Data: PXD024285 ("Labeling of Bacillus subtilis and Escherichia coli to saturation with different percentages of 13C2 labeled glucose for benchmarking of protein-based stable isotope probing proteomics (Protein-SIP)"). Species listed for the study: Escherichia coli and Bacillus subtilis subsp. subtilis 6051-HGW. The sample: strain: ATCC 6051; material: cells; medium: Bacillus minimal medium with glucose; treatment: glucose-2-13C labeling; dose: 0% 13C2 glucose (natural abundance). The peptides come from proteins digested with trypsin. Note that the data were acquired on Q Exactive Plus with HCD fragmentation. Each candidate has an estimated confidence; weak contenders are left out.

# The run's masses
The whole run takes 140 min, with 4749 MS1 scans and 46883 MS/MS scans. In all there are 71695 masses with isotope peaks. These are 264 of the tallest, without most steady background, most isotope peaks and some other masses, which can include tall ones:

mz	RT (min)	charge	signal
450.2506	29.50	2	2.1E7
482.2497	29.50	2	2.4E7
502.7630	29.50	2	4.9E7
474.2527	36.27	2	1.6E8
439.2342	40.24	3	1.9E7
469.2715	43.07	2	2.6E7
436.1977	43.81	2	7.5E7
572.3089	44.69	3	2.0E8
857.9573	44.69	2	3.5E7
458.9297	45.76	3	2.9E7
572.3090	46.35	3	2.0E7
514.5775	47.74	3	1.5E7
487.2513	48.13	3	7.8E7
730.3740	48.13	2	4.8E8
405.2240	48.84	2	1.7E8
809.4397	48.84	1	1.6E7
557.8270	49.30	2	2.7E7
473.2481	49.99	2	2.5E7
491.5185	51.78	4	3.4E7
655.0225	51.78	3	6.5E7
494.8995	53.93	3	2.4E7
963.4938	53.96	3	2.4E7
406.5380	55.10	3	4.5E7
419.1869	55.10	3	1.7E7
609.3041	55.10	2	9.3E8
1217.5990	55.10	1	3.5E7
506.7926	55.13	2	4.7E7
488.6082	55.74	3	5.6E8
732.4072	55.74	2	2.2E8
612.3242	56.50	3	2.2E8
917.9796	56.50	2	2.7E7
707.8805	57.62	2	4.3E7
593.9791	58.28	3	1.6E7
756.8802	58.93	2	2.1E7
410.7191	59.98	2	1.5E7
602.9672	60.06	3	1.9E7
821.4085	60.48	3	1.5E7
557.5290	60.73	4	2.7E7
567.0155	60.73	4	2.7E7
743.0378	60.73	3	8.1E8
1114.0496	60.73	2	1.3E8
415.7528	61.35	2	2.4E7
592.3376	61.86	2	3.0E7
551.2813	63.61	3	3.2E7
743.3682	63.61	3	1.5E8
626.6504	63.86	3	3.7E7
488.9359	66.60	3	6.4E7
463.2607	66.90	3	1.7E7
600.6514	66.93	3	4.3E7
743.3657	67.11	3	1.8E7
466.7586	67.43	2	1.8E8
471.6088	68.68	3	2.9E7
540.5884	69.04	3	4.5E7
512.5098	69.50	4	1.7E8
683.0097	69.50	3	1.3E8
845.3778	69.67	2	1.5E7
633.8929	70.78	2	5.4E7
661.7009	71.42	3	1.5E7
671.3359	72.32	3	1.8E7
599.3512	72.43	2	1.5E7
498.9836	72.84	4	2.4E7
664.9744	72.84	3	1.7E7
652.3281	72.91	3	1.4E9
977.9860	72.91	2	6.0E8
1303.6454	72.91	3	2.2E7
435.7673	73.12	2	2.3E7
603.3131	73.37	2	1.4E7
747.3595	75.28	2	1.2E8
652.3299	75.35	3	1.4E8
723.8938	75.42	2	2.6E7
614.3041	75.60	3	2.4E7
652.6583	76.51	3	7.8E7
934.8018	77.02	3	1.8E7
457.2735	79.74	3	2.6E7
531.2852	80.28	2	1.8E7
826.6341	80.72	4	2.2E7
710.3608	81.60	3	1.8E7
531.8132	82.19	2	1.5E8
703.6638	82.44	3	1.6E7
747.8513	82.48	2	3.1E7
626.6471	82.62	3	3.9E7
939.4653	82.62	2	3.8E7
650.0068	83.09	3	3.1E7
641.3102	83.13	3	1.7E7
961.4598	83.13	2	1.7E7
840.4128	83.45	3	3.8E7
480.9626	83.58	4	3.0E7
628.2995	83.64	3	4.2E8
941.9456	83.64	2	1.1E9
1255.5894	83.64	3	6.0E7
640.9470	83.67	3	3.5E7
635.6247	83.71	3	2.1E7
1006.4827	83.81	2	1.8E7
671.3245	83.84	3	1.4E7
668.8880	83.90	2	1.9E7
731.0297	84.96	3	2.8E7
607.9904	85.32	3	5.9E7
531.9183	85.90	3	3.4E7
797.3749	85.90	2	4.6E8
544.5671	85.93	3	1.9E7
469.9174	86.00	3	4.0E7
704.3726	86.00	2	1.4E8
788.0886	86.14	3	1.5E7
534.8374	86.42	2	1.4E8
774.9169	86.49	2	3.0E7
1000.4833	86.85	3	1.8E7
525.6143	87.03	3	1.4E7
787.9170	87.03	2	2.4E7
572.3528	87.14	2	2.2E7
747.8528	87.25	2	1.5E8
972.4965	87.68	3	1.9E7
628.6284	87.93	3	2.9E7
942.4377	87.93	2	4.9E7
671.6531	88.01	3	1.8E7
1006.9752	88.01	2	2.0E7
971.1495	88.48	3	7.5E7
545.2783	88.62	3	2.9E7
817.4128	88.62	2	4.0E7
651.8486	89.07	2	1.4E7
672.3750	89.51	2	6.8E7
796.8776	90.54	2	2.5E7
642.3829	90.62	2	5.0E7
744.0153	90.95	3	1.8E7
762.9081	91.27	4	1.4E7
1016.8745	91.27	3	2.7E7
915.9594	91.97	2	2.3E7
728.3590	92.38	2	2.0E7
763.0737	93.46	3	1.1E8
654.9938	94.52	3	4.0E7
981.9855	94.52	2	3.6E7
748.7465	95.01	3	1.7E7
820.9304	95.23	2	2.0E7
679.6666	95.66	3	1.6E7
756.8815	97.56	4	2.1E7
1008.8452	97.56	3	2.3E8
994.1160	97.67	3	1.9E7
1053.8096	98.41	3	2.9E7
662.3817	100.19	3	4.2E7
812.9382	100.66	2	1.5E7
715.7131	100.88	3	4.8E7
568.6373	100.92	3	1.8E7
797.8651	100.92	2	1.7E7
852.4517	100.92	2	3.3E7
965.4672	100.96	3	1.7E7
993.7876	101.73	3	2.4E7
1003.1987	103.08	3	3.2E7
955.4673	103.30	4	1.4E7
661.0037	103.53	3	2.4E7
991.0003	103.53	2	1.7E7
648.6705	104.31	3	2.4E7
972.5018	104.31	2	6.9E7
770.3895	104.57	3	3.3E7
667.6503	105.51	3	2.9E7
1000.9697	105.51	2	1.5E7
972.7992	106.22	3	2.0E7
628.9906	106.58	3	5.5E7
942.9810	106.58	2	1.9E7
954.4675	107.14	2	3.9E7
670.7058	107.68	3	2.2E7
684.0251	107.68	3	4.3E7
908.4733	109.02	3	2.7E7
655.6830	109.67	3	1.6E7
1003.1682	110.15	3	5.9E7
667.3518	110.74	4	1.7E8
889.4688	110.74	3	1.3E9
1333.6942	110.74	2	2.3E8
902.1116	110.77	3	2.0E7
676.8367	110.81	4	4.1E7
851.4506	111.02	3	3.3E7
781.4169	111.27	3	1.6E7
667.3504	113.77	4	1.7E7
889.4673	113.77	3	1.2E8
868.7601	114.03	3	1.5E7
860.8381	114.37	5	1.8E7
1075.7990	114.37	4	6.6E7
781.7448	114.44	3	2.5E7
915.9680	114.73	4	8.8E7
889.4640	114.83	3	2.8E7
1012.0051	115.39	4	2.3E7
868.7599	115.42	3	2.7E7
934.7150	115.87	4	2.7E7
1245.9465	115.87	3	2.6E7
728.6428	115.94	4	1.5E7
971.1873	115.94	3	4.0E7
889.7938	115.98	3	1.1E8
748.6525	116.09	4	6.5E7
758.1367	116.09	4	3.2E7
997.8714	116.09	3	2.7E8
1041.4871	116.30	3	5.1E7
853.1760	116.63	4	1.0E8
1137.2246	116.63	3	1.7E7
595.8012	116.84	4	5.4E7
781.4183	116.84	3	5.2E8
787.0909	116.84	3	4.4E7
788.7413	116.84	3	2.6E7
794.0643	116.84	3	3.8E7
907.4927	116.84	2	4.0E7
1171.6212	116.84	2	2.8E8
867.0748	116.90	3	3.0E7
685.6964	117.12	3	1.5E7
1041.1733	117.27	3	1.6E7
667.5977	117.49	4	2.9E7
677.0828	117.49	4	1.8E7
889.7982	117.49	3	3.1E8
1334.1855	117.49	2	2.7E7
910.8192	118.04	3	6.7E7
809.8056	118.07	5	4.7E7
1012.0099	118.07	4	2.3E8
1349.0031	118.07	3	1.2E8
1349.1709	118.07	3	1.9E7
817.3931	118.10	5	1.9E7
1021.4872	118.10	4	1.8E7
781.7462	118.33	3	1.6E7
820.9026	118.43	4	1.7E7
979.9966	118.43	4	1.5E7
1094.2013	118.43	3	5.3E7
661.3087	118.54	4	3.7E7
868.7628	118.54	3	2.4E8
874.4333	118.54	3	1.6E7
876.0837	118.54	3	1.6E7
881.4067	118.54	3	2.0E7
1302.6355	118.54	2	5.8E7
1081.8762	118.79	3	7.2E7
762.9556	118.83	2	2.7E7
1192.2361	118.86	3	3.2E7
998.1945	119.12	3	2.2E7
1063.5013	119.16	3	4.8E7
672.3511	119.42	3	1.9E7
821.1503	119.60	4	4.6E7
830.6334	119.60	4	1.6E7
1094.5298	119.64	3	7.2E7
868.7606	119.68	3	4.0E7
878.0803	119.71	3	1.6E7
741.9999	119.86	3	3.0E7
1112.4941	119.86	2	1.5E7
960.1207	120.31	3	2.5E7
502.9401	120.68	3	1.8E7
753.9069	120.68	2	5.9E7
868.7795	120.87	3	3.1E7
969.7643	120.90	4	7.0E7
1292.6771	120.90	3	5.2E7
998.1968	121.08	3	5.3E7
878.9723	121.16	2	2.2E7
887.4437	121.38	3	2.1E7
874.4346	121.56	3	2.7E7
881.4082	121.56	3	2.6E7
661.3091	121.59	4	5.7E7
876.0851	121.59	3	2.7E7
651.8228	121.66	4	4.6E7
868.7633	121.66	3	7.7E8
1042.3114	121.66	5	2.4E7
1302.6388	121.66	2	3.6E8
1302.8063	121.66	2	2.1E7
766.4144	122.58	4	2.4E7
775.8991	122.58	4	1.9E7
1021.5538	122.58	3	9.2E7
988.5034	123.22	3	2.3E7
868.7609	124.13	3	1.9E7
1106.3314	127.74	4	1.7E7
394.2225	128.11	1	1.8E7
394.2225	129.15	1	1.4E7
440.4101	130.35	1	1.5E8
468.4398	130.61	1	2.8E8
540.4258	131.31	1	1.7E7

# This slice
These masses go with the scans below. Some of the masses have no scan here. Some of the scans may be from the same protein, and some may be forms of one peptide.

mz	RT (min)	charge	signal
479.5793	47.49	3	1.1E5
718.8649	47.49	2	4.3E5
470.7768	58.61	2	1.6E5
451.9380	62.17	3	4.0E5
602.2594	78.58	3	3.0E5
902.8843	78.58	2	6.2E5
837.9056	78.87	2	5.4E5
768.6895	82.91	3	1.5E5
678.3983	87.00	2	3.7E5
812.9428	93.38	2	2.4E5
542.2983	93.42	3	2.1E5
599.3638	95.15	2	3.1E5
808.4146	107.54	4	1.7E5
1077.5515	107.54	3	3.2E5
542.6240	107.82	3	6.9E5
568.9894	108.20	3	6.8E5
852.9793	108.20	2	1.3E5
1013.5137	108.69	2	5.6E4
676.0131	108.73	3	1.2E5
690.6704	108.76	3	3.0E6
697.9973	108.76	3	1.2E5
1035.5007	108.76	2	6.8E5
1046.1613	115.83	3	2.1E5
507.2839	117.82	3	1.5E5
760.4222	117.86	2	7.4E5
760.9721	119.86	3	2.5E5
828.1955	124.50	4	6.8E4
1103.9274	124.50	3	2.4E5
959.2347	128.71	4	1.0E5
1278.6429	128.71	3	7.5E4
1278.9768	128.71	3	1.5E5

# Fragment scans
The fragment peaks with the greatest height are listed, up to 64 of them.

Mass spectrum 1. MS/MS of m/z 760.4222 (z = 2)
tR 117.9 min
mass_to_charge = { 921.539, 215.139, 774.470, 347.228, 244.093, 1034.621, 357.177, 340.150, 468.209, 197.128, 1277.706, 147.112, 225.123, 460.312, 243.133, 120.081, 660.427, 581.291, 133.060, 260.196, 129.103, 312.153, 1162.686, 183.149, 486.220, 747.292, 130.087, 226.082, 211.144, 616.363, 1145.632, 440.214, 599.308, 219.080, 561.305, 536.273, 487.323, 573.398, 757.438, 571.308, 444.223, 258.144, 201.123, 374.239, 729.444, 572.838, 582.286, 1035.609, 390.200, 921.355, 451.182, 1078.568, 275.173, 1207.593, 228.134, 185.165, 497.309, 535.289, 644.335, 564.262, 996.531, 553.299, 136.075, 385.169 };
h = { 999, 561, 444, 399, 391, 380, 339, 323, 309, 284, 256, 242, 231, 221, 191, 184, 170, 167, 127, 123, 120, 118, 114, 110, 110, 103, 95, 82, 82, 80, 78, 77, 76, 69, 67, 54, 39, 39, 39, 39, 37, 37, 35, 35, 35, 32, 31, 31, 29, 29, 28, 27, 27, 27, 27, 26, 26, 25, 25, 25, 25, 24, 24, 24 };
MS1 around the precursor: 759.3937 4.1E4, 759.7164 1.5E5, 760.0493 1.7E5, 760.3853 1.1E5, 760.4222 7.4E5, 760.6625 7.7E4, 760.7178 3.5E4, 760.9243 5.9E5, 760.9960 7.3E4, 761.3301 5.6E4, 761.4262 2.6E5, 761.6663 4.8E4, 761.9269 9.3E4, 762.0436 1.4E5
Interpretation: ELDQLFNSILSLK (very strong, 99%)
Assigned peaks: 147.112 y1; 260.196 y2; 347.228 y3; 460.312 y4; 573.398 y5; 660.427 y6; 774.470 y7; 921.539 y8; 1034.621 y9; 1162.686 y10; 1277.706 y11; 243.133 b2; 486.220 b4; 599.308 b5; 129.103 y1-H2O; 130.087 y1-NH3; 757.438 y7-NH3; 572.838 y10-H2O^2+; 225.123 b2-H2O; 340.150 b3-H2O; 468.209 b4-H2O; 581.291 b5-H2O; 215.139 a2; 571.308 a5; 201.123 internal SI; 244.093 internal DQ; 357.177 internal LDQ; 120.081 immonium F

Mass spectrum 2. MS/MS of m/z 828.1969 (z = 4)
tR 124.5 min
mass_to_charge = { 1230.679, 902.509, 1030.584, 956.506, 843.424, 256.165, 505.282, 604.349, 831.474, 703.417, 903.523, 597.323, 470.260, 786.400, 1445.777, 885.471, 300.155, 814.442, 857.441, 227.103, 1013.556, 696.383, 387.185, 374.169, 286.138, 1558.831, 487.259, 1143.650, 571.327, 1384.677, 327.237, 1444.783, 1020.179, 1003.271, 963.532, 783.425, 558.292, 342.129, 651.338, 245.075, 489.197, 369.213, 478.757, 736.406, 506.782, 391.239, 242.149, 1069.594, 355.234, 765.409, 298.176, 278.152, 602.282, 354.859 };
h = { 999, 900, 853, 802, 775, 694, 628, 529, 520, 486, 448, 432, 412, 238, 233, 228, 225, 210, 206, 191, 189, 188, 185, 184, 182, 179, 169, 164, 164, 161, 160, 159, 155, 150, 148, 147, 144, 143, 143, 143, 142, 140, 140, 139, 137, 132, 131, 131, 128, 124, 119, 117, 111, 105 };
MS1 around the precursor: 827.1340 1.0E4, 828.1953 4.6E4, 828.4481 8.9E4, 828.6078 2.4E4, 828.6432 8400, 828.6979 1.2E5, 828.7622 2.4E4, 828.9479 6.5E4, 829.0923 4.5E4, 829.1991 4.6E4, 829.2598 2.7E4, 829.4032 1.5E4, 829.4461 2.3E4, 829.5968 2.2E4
Interpretation: ALAVDPEFIIADEPISALDVSIQAQVVNLMK (very strong, 99%)
Assigned peaks: 278.152 y2; 391.239 y3; 505.282 y4; 604.349 y5; 703.417 y6; 831.474 y7; 902.509 y8; 1030.584 y9; 1143.650 y10; 1230.679 y11; 1444.783 y13; 963.532 y18^2+; 256.165 b3; 355.234 b4; 470.260 b5; 843.424 b8; 956.506 b9; 1069.594 b10; 1384.677 b13; 814.442 y7-NH3; 885.471 y8-NH3; 1013.556 y9-NH3; 327.237 a4; 227.103 internal PE; 242.149 internal IQ; 245.075 internal DE; 286.138 internal AVD; 298.176 internal PIS; 300.155 internal IAD; 342.129 internal DPE; 369.213 internal PISA; 374.169 internal PEF; 387.185 internal SALD; 489.197 internal DPEF; 597.323 internal PISALD; 1445.777 y13 isotope

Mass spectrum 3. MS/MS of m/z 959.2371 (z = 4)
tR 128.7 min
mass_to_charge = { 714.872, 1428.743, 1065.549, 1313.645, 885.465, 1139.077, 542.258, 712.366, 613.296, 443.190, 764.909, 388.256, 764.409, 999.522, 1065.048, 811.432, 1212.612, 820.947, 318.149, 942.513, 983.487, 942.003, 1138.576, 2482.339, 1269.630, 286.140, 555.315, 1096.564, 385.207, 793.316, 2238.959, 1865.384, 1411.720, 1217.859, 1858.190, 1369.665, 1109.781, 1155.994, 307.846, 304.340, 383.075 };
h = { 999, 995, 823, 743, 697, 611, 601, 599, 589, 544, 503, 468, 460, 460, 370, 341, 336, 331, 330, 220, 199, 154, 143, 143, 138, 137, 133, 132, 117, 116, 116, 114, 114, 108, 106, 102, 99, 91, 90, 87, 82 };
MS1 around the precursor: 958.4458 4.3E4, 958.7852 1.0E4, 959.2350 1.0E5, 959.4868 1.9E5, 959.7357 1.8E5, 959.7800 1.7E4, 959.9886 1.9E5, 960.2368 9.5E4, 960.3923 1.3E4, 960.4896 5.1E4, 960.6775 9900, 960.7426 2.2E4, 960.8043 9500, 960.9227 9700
Interpretation: DAQQVAVVDGLISDFFMDIELVPVDTVREEDGLAK (very strong, 99%)
Assigned peaks: 388.256 y4; 1428.743 y13; 714.872 y13^2+; 764.409 y14^2+; 820.947 y15^2+; 885.465 y16^2+; 942.003 y17^2+; 999.522 y18^2+; 1065.048 y19^2+; 1138.576 y20^2+; 1269.630 y22^2+; 443.190 b4; 542.258 b5; 613.296 b6; 712.366 b7; 811.432 b8; 983.487 b10; 1096.564 b11; 1411.720 b14; 286.140 internal DGL; 385.207 internal AVVD; 764.909 y14^2+ isotope; 942.513 y17^2+ isotope; 1065.549 y19^2+ isotope

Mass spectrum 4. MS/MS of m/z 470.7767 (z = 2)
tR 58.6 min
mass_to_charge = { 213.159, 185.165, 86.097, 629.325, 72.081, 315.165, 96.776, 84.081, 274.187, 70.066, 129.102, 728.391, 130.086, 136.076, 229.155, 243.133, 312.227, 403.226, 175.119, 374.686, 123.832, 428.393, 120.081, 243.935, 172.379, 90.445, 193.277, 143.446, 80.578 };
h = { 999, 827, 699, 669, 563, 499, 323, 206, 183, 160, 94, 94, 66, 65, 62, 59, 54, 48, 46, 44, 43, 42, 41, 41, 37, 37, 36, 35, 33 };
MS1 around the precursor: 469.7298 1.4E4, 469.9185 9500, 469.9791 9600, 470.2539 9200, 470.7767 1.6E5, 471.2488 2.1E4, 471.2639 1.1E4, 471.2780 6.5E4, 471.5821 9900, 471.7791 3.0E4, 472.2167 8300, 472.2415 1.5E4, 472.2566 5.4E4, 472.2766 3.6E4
Interpretation: LVVPEEVR (very strong, 99%)
Assigned peaks: 175.119 y1; 274.187 y2; 403.226 y3; 629.325 y5; 315.165 y5^2+; 728.391 y6; 213.159 b2; 312.227 b3; 185.165 a2; 70.066 immonium P; 72.081 immonium V; 86.097 immonium L/I

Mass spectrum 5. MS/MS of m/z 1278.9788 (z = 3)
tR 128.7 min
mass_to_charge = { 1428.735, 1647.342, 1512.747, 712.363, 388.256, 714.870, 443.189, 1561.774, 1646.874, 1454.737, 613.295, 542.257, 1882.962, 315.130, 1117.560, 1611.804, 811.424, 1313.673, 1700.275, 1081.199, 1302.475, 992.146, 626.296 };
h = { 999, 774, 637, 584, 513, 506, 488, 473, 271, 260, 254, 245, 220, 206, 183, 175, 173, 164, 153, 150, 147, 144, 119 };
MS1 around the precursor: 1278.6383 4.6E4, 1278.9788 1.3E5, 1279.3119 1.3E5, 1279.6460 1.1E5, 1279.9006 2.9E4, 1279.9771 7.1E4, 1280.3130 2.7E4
Interpretation: DAQQVAVVDGLISDFFMDIELVPVDTVREEDGLAK with an M+1 precursor (strong, 90%)
Assigned peaks: 388.256 y4; 1428.735 y13; 714.870 y13^2+; 1454.737 y26^2+; 1561.774 y28^2+; 315.130 b3; 443.189 b4; 542.257 b5; 613.295 b6; 712.363 b7; 811.424 b8; 1313.673 y12-H2O

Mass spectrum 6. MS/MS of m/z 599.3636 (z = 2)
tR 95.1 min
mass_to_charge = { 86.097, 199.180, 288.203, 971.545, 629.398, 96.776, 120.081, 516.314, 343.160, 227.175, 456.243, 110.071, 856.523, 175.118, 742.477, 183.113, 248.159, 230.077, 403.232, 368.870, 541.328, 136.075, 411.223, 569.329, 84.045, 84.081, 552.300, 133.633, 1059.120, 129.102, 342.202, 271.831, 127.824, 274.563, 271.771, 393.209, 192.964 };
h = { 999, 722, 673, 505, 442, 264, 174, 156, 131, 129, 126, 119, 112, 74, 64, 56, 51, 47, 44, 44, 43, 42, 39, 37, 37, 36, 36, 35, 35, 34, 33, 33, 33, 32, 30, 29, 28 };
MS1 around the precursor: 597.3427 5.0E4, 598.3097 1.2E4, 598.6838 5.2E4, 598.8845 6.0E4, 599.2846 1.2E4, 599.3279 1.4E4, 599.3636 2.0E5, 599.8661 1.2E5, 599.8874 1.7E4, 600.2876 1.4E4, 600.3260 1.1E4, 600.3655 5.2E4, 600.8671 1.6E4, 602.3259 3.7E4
Interpretation: LIDNIIIDIR (very strong, 99%)
Assigned peaks: 175.118 y1; 288.203 y2; 403.232 y3; 516.314 y4; 629.398 y5; 742.477 y6; 856.523 y7; 971.545 y8; 227.175 b2; 342.202 b3; 456.243 b4; 569.329 b5; 552.300 b5-NH3; 199.180 a2; 230.077 internal DN; 343.160 internal IDN; 86.097 immonium L/I

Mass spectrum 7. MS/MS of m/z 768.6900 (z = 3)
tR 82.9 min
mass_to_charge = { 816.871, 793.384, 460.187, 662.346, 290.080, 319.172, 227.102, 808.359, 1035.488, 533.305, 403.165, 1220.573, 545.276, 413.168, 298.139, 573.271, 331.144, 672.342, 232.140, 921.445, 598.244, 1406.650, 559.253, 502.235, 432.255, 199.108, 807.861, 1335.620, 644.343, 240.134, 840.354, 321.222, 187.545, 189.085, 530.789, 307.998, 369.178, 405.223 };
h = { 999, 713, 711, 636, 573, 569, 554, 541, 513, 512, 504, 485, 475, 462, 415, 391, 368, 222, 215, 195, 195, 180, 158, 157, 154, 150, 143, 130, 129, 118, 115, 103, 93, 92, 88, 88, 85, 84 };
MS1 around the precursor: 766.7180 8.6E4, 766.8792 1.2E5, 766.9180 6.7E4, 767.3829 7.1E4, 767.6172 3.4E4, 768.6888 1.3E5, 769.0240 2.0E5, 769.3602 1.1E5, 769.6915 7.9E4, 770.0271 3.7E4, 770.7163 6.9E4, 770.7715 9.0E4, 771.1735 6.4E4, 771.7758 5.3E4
Interpretation: GIC[+57.0215]EIVPEADGQNQMETLSGR (very strong, 99%)
Assigned peaks: 232.140 y2; 319.172 y3; 432.255 y4; 533.305 y5; 662.346 y6; 793.384 y7; 921.445 y8; 1035.488 y9; 1220.573 y11; 1406.650 y13; 816.871 y15^2+; 331.144 b3; 460.187 b4; 573.271 b5; 672.342 b6; 644.343 y6-H2O; 807.861 y15-H2O^2+; 808.359 y15-NH3^2+; 545.276 a5; 199.108 internal PE-CO; 227.102 internal PE; 290.080 internal C[+57.0215]E; 298.139 internal PEA; 403.165 internal IC[+57.0215]E; 413.168 internal PEAD; 502.235 internal C[+57.0215]EIV; 598.244 internal PEADGQ

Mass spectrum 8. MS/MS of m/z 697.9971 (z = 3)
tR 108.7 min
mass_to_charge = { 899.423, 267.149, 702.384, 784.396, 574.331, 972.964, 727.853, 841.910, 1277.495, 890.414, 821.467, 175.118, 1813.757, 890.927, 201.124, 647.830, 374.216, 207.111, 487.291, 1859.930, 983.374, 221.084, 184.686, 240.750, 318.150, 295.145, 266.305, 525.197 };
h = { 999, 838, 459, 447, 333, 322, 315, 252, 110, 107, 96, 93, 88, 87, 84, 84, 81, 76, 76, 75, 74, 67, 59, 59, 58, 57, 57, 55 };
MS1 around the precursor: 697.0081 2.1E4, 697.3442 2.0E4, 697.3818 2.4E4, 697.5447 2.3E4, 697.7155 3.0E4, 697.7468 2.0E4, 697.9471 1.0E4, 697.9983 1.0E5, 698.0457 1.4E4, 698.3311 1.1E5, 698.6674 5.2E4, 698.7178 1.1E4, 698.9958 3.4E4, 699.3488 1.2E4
Interpretation: FFDDLC[+57.0215]TINEIQSLAQR + a sodium ion in place of a proton (+21.982 Da) (site open) (strong, 90%)
Assigned peaks: 175.118 y1; 374.216 y3; 487.291 y4; 574.331 y5; 702.384 y6; 647.830 y11^2+; 727.853 y12^2+; 784.396 y13^2+; 841.910 y14^2+; 899.423 y15^2+; 972.964 y16^2+; 295.145 b2; 525.197 b4; 1277.495 b10; 890.414 y15-H2O^2+; 890.927 y15-NH3^2+; 267.149 a2; 201.124 internal SL

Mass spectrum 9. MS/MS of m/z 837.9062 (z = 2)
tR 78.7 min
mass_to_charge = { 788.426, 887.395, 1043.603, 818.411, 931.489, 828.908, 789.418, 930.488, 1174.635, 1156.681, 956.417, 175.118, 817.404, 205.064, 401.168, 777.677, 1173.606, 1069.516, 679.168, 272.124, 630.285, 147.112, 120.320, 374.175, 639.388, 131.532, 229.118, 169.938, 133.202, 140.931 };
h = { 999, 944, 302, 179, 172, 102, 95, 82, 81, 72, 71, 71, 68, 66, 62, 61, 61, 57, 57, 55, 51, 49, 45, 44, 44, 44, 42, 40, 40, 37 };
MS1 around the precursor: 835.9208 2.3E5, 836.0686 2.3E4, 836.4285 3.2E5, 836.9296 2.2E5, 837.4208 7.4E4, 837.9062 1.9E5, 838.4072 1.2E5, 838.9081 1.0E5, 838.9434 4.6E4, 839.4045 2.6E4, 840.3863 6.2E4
Interpretation: unidentified

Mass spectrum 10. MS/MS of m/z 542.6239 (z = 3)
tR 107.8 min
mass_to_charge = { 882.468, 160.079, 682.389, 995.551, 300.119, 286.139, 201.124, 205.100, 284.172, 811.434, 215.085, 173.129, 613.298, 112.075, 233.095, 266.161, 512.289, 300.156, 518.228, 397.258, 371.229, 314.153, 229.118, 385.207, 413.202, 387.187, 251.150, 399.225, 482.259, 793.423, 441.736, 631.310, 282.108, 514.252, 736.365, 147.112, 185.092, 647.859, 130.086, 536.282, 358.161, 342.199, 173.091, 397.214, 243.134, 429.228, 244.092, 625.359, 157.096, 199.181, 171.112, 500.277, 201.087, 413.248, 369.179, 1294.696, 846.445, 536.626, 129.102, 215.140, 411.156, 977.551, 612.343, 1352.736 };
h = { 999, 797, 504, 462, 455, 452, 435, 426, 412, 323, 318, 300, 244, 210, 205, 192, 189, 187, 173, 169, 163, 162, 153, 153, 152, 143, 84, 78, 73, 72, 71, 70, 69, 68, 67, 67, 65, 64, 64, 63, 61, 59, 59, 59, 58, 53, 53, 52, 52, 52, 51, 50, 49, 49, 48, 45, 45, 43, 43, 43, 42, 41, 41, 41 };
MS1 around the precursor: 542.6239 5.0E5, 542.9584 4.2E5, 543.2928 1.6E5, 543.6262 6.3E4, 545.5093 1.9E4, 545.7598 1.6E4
Interpretation: MTVADIIAEGLDIHK (very strong, 99%)
Assigned peaks: 147.112 y1; 284.172 y2; 397.258 y3; 512.289 y4; 625.359 y5; 682.389 y6; 811.434 y7; 882.468 y8; 441.736 y8^2+; 995.551 y9; 612.343 y11^2+; 1294.696 y12; 647.859 y12^2+; 233.095 b2; 518.228 b5; 631.310 b6; 129.102 y1-H2O; 130.086 y1-NH3; 266.161 y2-H2O; 793.423 y7-H2O; 397.214 y7-H2O^2+; 977.551 y9-H2O; 215.085 b2-H2O; 314.153 b3-H2O; 613.298 b6-H2O; 205.100 a2; 536.626 parent-H2O^3+; 171.112 internal VA; 173.091 internal AE-CO; 173.129 internal TV-CO; 201.087 internal AE; 201.124 internal TV; 229.118 internal DI; 251.150 internal IH; 286.139 internal VAD; 300.156 internal ADI; 387.187 internal TVAD; 399.225 internal VADI

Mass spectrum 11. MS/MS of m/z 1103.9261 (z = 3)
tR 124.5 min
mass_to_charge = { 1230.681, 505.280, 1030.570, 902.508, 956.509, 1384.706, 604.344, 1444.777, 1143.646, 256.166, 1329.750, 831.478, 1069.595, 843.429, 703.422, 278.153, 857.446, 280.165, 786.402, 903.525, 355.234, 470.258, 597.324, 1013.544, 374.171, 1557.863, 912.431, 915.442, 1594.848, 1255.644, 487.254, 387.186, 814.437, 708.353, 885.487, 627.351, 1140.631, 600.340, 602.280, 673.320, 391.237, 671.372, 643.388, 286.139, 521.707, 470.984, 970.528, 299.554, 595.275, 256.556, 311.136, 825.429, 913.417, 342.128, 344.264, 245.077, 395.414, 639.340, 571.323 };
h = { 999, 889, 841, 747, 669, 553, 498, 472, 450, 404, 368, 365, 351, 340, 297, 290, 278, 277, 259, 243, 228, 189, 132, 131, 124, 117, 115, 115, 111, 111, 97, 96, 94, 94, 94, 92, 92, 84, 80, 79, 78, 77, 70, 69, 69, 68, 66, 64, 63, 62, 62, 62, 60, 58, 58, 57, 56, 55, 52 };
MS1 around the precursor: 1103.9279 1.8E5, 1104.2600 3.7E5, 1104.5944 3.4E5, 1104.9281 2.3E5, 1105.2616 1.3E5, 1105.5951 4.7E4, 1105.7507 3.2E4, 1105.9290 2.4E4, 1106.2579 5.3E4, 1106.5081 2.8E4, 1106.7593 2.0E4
The same neutral mass as scan 2, in a different charge state and at about the same time. The peaks in common include scan 2's y5, y6, y7, y8, y9, y10, y11 and y13.
Interpretation: ALAVDPEFIIADEPISALDVSIQAQVVNLMK (very strong, 99%)
Assigned peaks: 278.153 y2; 391.237 y3; 505.280 y4; 604.344 y5; 703.422 y6; 831.478 y7; 902.508 y8; 1030.570 y9; 1143.646 y10; 1230.681 y11; 1329.750 y12; 1444.777 y13; 1557.863 y14; 256.166 b3; 355.234 b4; 470.258 b5; 843.429 b8; 956.509 b9; 1069.595 b10; 1140.631 b11; 1255.644 b12; 1384.706 b13; 1594.848 b15; 814.437 y7-NH3; 885.487 y8-NH3; 1013.544 y9-NH3; 825.429 b8-H2O; 245.077 internal DE; 286.139 internal AVD; 342.128 internal DPE; 374.171 internal PEF; 387.186 internal SALD; 487.254 internal PEFI; 597.324 internal PISALD; 600.340 internal PEFII; 671.372 internal PEFIIA

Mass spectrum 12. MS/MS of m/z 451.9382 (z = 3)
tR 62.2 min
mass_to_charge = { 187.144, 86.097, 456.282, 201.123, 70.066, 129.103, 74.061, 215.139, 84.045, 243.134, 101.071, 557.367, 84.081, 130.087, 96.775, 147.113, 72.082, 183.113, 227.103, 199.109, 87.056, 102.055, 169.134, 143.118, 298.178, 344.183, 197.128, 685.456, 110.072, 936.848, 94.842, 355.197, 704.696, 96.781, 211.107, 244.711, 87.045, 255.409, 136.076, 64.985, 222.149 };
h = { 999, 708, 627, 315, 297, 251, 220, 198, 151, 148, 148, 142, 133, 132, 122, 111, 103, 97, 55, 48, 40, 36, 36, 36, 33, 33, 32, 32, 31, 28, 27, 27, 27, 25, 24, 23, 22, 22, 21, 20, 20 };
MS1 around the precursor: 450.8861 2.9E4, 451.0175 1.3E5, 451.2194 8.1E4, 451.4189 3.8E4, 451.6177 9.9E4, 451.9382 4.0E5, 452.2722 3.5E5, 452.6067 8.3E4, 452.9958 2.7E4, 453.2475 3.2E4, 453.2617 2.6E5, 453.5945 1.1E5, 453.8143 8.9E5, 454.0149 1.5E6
Interpretation: TLEVPEKPSLIK (very strong, 99%)
Assigned peaks: 147.113 y1; 74.061 y1^2+; 187.144 y3^2+; 557.367 y5; 685.456 y6; 456.282 y8^2+; 215.139 b2; 344.183 b3; 129.103 y1-H2O; 130.087 y1-NH3; 222.149 y4-NH3^2+; 197.128 b2-H2O; 183.113 internal SL-H2O; 199.109 internal PE-CO; 201.123 internal SL; 227.103 internal PE; 243.134 internal LE; 298.178 internal PSL; 355.197 internal PEK; 70.066 immonium P; 72.082 immonium V; 84.045 immonium E-H2O; 84.081 immonium K-NH3; 86.097 immonium L/I; 102.055 immonium E

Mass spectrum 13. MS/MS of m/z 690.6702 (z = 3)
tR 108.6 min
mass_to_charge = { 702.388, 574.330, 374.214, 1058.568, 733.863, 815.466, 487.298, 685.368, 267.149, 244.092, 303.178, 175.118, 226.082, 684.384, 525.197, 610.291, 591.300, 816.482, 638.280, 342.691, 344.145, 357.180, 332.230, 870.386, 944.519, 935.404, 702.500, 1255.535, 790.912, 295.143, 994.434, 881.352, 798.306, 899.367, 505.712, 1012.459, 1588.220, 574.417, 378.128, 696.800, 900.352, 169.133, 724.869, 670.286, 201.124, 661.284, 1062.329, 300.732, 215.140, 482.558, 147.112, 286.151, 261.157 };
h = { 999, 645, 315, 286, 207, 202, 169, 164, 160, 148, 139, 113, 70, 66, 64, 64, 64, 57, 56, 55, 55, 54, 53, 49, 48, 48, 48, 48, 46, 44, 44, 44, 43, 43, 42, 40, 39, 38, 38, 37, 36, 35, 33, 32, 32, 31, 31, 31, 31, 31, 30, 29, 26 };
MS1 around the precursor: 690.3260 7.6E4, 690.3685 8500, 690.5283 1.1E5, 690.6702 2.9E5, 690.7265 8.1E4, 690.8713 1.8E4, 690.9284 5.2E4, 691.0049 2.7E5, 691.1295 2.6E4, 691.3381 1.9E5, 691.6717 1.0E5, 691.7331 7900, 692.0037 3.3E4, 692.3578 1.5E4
Relative to scan 8, the neutral mass is about 21.98 Da lighter. Shared peaks include that scan's b2, b4, y1, y3, y4, y5 and y6. Moved by the same mass: scan 8's b10 to 1255.535.
Interpretation: FFDDLC[+57.0215]TINEIQSLAQR (very strong, 99%)
Assigned peaks: 175.118 y1; 303.178 y2; 374.214 y3; 487.298 y4; 574.330 y5; 702.388 y6; 815.466 y7; 944.519 y8; 1058.568 y9; 295.143 b2; 525.197 b4; 638.280 b5; 798.306 b6; 899.367 b7; 1012.459 b8; 1255.535 b10; 286.151 y2-NH3; 684.384 y6-H2O; 685.368 y6-NH3; 342.691 y6-H2O^2+; 881.352 b7-H2O; 994.434 b8-H2O; 267.149 a2; 201.124 internal SL; 215.140 internal TI; 226.082 internal NE-H2O; 244.092 internal NE; 344.145 internal DDL; 378.128 internal FDD

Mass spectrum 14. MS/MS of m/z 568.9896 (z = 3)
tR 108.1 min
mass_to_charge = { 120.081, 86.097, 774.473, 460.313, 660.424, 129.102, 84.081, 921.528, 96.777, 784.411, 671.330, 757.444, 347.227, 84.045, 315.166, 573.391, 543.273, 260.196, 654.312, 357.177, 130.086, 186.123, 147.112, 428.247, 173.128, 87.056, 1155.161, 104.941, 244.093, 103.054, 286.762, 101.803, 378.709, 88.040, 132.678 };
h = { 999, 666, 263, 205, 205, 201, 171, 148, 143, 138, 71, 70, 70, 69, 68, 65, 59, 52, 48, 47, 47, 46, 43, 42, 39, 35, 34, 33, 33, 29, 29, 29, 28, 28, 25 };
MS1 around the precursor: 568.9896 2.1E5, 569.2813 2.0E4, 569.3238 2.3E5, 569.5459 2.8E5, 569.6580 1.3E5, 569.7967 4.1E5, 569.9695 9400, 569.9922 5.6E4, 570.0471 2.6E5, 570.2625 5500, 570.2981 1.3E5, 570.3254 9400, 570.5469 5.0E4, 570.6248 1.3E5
Relative to scan 1, the neutral mass is about 185.12 Da heavier. Shared peaks include scan 1's y1, y2, y3, y4, y5, y6, y7 and y8. Moved by the same mass: scan 1's b2 to 428.247 (b4 here), b4 to 671.330 (b6 here), b5 to 784.411 (b7 here).
Interpretation: GKELDQLFNSILSLK (very strong, 99%)
Assigned peaks: 147.112 y1; 260.196 y2; 347.227 y3; 460.313 y4; 573.391 y5; 660.424 y6; 774.473 y7; 921.528 y8; 186.123 b2; 315.166 b3; 428.247 b4; 543.273 b5; 671.330 b6; 784.411 b7; 129.102 y1-H2O; 130.086 y1-NH3; 757.444 y7-NH3; 654.312 b6-NH3; 244.093 internal DQ; 357.177 internal LDQ; 84.045 immonium E-H2O; 84.081 immonium K-NH3; 86.097 immonium L/I; 87.056 immonium N; 88.040 immonium D; 120.081 immonium F

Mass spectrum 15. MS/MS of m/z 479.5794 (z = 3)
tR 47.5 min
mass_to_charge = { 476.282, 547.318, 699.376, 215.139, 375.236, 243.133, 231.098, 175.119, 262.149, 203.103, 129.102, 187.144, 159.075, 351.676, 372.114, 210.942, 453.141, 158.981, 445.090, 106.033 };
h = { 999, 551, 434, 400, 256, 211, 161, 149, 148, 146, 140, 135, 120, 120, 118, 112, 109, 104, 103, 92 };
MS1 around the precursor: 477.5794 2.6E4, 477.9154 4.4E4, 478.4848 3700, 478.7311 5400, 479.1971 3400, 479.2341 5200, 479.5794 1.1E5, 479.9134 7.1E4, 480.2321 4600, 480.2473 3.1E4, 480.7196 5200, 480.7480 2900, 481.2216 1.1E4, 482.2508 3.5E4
Interpretation: IETETGASTATISR (strong, 90%)
Assigned peaks: 175.119 y1; 262.149 y2; 375.236 y3; 476.282 y4; 547.318 y5; 243.133 b2; 215.139 a2; 159.075 internal TG; 203.103 internal ET-CO; 231.098 internal ET

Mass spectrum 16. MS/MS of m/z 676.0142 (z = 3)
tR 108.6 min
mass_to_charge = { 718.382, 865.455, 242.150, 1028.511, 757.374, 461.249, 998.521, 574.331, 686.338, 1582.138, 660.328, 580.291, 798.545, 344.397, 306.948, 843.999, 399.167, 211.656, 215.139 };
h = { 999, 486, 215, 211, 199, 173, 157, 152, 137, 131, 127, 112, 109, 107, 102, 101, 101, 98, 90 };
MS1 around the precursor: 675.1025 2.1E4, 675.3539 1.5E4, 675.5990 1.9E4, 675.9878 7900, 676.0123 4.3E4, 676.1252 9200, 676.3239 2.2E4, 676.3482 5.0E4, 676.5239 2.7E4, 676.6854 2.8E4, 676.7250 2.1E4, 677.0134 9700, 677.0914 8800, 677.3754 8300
Interpretation: LQIDTDAIQYFGSLATNR (strong, 90%)
Assigned peaks: 461.249 y4; 574.331 y5; 718.382 y7; 865.455 y8; 1028.511 y9; 242.150 b2; 686.338 b6; 757.374 b7; 998.521 b9

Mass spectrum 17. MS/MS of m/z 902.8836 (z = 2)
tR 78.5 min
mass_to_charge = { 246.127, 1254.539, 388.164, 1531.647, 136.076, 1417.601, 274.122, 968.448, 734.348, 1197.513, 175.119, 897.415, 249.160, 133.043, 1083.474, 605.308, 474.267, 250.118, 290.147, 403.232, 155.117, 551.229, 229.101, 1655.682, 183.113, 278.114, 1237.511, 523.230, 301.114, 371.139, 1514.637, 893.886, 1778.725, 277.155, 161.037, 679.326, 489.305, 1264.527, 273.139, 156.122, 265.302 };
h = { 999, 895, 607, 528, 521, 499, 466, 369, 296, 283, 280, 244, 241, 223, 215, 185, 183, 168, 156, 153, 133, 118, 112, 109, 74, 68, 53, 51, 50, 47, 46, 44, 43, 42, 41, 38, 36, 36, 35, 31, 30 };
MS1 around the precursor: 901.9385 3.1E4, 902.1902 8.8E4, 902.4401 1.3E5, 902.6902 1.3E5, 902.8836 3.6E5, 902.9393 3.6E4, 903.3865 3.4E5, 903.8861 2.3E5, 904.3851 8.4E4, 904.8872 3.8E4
Interpretation: C[+57.0215]LNYGNDAYEMALDR (very strong, 99%)
Assigned peaks: 175.119 y1; 290.147 y2; 403.232 y3; 474.267 y4; 605.308 y5; 734.348 y6; 897.415 y7; 968.448 y8; 1083.474 y9; 1197.513 y10; 1254.539 y11; 1417.601 y12; 1531.647 y13; 274.122 b2; 388.164 b3; 551.229 b4; 1237.511 y11-NH3; 371.139 b3-NH3; 133.043 a1; 246.127 a2; 523.230 a4; 893.886 parent-H2O^2+; 250.118 internal NY-CO; 278.114 internal NY; 301.114 internal NDA; 136.076 immonium Y

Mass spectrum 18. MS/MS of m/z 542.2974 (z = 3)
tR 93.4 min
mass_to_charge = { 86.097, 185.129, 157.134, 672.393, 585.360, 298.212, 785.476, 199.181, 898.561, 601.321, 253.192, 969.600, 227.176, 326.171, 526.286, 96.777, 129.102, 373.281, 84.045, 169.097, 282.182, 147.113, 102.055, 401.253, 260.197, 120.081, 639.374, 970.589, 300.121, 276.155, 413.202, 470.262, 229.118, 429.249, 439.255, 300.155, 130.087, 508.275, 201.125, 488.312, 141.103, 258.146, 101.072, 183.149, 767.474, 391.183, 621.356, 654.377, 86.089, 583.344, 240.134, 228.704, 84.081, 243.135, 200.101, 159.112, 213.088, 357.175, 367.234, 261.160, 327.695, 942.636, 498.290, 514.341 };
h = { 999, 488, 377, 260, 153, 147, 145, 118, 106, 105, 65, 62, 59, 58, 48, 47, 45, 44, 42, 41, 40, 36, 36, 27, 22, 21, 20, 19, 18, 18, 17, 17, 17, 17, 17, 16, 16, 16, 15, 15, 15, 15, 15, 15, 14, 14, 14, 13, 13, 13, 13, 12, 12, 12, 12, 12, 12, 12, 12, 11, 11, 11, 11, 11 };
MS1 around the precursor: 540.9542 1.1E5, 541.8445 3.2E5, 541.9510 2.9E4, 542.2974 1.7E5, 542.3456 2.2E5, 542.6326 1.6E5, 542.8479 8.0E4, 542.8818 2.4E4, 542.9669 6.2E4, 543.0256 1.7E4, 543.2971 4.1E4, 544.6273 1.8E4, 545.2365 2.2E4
Interpretation: AIIDAVLEAQPIDEK (very strong, 98%)
Assigned peaks: 147.113 y1; 276.155 y2; 391.183 y3; 601.321 y5; 185.129 b2; 298.212 b3; 583.344 b6; 129.102 y1-H2O; 130.087 y1-NH3; 258.146 y2-H2O; 157.134 a2; 199.181 internal II-CO; 200.101 internal AQ; 201.125 internal ID-CO; 227.176 internal II; 229.118 internal ID; 243.135 internal LE; 300.155 internal IDA; 326.171 internal PID; 84.045 immonium E-H2O; 84.081 immonium K-NH3; 86.097 immonium L/I; 101.072 immonium Q; 102.055 immonium E
Apparently also in the isolation window: IALLSPDLLK, 2+, precursor 541.85. Ions: 260.197 y2; 373.281 y3; 585.360 y5; 672.393 y6; 785.476 y7; 898.561 y8; 969.600 y9

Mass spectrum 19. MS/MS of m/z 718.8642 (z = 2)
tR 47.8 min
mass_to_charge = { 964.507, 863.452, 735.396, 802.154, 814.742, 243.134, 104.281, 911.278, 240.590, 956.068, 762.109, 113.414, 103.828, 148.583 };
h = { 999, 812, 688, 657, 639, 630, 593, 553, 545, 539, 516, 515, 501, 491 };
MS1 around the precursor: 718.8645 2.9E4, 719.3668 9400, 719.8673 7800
Interpretation: IETETGASTATISR (strong, 90%)
Assigned peaks: 735.396 y7; 863.452 y9; 964.507 y10; 243.134 b2

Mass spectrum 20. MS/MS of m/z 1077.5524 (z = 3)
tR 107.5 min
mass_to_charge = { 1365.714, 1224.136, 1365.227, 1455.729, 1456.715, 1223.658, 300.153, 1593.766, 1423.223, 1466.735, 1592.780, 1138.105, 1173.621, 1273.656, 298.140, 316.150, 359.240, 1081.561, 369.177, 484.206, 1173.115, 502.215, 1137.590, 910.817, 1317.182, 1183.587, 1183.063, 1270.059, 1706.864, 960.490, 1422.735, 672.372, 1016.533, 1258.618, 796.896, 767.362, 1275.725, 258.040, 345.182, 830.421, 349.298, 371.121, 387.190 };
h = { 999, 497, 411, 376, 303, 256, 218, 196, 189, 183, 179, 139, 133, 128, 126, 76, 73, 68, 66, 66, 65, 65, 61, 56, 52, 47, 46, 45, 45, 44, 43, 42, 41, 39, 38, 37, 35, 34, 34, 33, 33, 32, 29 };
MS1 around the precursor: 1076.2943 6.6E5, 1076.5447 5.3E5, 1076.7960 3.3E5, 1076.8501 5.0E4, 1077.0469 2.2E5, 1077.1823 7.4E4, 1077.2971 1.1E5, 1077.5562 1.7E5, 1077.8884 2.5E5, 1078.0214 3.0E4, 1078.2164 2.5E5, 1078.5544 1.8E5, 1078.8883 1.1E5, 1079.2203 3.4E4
Interpretation: GELSDPSVTALELAAALHPTPAVC[+57.0215]GTPTDLAR (strong, 90%)
Assigned peaks: 359.240 y3; 672.372 y6; 830.421 y8; 1455.729 y14; 1592.780 y15; 796.896 y15^2+; 1016.533 y20^2+; 1137.590 y22^2+; 1173.115 y23^2+; 1223.658 y24^2+; 1365.227 y27^2+; 1422.735 y28^2+; 300.153 b3; 387.190 b4; 502.215 b5; 369.177 b4-H2O; 484.206 b5-H2O; 767.362 b8-H2O; 1365.714 b14-H2O; 298.140 internal LSD-H2O; 316.150 internal LSD; 1173.621 y23^2+ isotope

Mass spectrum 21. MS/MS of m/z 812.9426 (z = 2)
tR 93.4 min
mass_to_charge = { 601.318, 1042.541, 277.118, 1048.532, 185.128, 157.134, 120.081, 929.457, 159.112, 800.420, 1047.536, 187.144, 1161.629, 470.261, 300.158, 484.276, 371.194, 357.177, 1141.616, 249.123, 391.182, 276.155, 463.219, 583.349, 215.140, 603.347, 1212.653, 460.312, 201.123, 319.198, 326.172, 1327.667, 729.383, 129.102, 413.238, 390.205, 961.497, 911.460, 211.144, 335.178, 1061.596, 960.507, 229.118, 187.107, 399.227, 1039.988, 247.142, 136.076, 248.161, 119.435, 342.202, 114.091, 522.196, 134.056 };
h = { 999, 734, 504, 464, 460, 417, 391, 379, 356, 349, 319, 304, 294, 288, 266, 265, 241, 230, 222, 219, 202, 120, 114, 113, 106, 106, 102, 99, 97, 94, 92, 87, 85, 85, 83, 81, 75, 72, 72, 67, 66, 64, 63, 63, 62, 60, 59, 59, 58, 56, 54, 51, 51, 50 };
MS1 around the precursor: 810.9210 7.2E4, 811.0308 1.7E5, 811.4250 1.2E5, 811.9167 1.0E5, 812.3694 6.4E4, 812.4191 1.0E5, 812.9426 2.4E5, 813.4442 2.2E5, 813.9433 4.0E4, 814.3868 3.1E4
The same neutral mass as scan 18, at another charge and at about the same time. Shared peaks include that scan's b2, b6, y2, y3 and y5.
Interpretation: AIIDAVLEAQPIDEK (very strong, 99%)
Assigned peaks: 276.155 y2; 391.182 y3; 601.318 y5; 729.383 y6; 800.420 y7; 929.457 y8; 1042.541 y9; 1141.616 y10; 1212.653 y11; 1327.667 y12; 185.128 b2; 413.238 b4; 484.276 b5; 583.349 b6; 129.102 y1-H2O; 911.460 y8-H2O; 157.134 a2; 201.123 internal ID-CO; 211.144 internal PI; 229.118 internal ID; 300.158 internal IDA; 326.172 internal PID; 342.202 internal IID
Apparently also in the isolation window: SVFEISDEINGLATK, 2+, precursor 811.92. Ions: 187.107 b2; 248.161 y2; 319.198 y3; 463.219 b4; 603.347 y6; 1047.536 y10

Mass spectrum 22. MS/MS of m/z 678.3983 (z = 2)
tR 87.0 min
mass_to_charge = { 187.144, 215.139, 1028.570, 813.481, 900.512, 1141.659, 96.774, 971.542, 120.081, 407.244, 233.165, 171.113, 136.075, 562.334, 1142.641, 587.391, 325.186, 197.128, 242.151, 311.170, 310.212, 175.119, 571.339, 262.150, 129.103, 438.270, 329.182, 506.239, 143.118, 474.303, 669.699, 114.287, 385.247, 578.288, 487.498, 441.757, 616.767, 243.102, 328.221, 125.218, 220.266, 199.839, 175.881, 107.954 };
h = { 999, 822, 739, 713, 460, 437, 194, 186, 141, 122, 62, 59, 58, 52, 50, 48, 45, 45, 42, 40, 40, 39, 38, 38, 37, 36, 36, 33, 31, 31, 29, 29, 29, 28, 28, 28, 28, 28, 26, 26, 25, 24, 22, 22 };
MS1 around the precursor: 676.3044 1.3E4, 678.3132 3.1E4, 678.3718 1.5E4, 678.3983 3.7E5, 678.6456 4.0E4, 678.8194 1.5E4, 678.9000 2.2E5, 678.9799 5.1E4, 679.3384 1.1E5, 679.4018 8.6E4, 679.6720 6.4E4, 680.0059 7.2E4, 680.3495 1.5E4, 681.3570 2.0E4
Interpretation: TLLGASPELLVSR (very strong, 99%)
Assigned peaks: 175.119 y1; 262.150 y2; 474.303 y4; 587.391 y5; 813.481 y7; 407.244 y7^2+; 900.512 y8; 971.542 y9; 1028.570 y10; 1141.659 y11; 571.339 y11^2+; 215.139 b2; 328.221 b3; 385.247 b4; 441.757 y8-H2O^2+; 562.334 y11-H2O^2+; 197.128 b2-H2O; 310.212 b3-H2O; 438.270 b5-H2O; 187.144 a2; 143.118 internal LG-CO; 171.113 internal LG; 242.151 internal LGA; 329.182 internal LGAS

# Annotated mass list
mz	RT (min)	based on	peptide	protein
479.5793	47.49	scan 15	IETETGASTATISR	yerC
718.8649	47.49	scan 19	IETETGASTATISR	yerC
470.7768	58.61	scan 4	LVVPEEVR	dhbC
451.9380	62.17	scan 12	TLEVPEKPSLIK	dhbC
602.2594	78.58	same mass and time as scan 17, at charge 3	C[+57.0215]LNYGNDAYEMALDR	yerC
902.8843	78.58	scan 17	C[+57.0215]LNYGNDAYEMALDR	yerC
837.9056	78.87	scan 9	unknown	-
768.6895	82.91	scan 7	GIC[+57.0215]EIVPEADGQNQMETLSGR	dhbC
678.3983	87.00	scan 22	TLLGASPELLVSR	dhbC
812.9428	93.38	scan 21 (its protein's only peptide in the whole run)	AIIDAVLEAQPIDEK	mtnW (rests on one peptide)
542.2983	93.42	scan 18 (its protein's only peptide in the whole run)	AIIDAVLEAQPIDEK	mtnW (rests on one peptide)
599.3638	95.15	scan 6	LIDNIIIDIR	panC
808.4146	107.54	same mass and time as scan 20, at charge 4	GELSDPSVTALELAAALHPTPAVC[+57.0215]GTPTDLAR	dhbC
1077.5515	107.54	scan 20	GELSDPSVTALELAAALHPTPAVC[+57.0215]GTPTDLAR	dhbC
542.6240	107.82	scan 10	MTVADIIAEGLDIHK	oppF
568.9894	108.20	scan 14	GKELDQLFNSILSLK	yerC
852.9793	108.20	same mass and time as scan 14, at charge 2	GKELDQLFNSILSLK	yerC
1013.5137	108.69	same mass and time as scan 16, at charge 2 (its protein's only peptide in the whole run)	LQIDTDAIQYFGSLATNR	yjbK (rests on one peptide)
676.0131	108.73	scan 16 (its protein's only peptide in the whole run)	LQIDTDAIQYFGSLATNR	yjbK (rests on one peptide)
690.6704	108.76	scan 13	FFDDLC[+57.0215]TINEIQSLAQR	yerC
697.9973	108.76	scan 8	FFDDLC[+57.0215]TINEIQSLAQR and a sodium ion in place of a proton (+21.982 Da), position not fixed by the fragments	yerC
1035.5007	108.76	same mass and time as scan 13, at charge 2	FFDDLC[+57.0215]TINEIQSLAQR	yerC
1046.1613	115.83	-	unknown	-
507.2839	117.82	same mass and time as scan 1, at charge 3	ELDQLFNSILSLK	yerC
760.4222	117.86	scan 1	ELDQLFNSILSLK	yerC
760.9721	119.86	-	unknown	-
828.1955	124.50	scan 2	ALAVDPEFIIADEPISALDVSIQAQVVNLMK	oppF
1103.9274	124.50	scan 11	ALAVDPEFIIADEPISALDVSIQAQVVNLMK	oppF
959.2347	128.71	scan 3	DAQQVAVVDGLISDFFMDIELVPVDTVREEDGLAK	panC
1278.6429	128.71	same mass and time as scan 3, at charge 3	DAQQVAVVDGLISDFFMDIELVPVDTVREEDGLAK	panC
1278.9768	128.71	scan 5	DAQQVAVVDGLISDFFMDIELVPVDTVREEDGLAK with an M+1 precursor	panC

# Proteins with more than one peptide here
- Scans 1, 8, 13, 14, 15, 17 and 19: 5 peptides of Uncharacterized protein YerC (yerC, Q7BVT7). These scans cover residues 8-22, 30-46, 62-75 and 79-93 of its 104 residues.
- Scans 2, 10 and 11: 2 peptides of Oligopeptide transport ATP-binding protein OppF (oppF, P24137). These scans cover residues 104-118 and 164-194 of its 305 residues.
- Scans 3, 5 and 6: 2 peptides of Pantothenate synthetase (panC, P52998). These scans cover residues 150-184 and 272-281 of its 286 residues.
- Scans 4, 7, 12, 20 and 22: 5 peptides of Isochorismate synthase DhbC (dhbC, P45744). These scans cover residues 37-57, 89-96, 194-206, 263-274 and 287-318 of its 398 residues.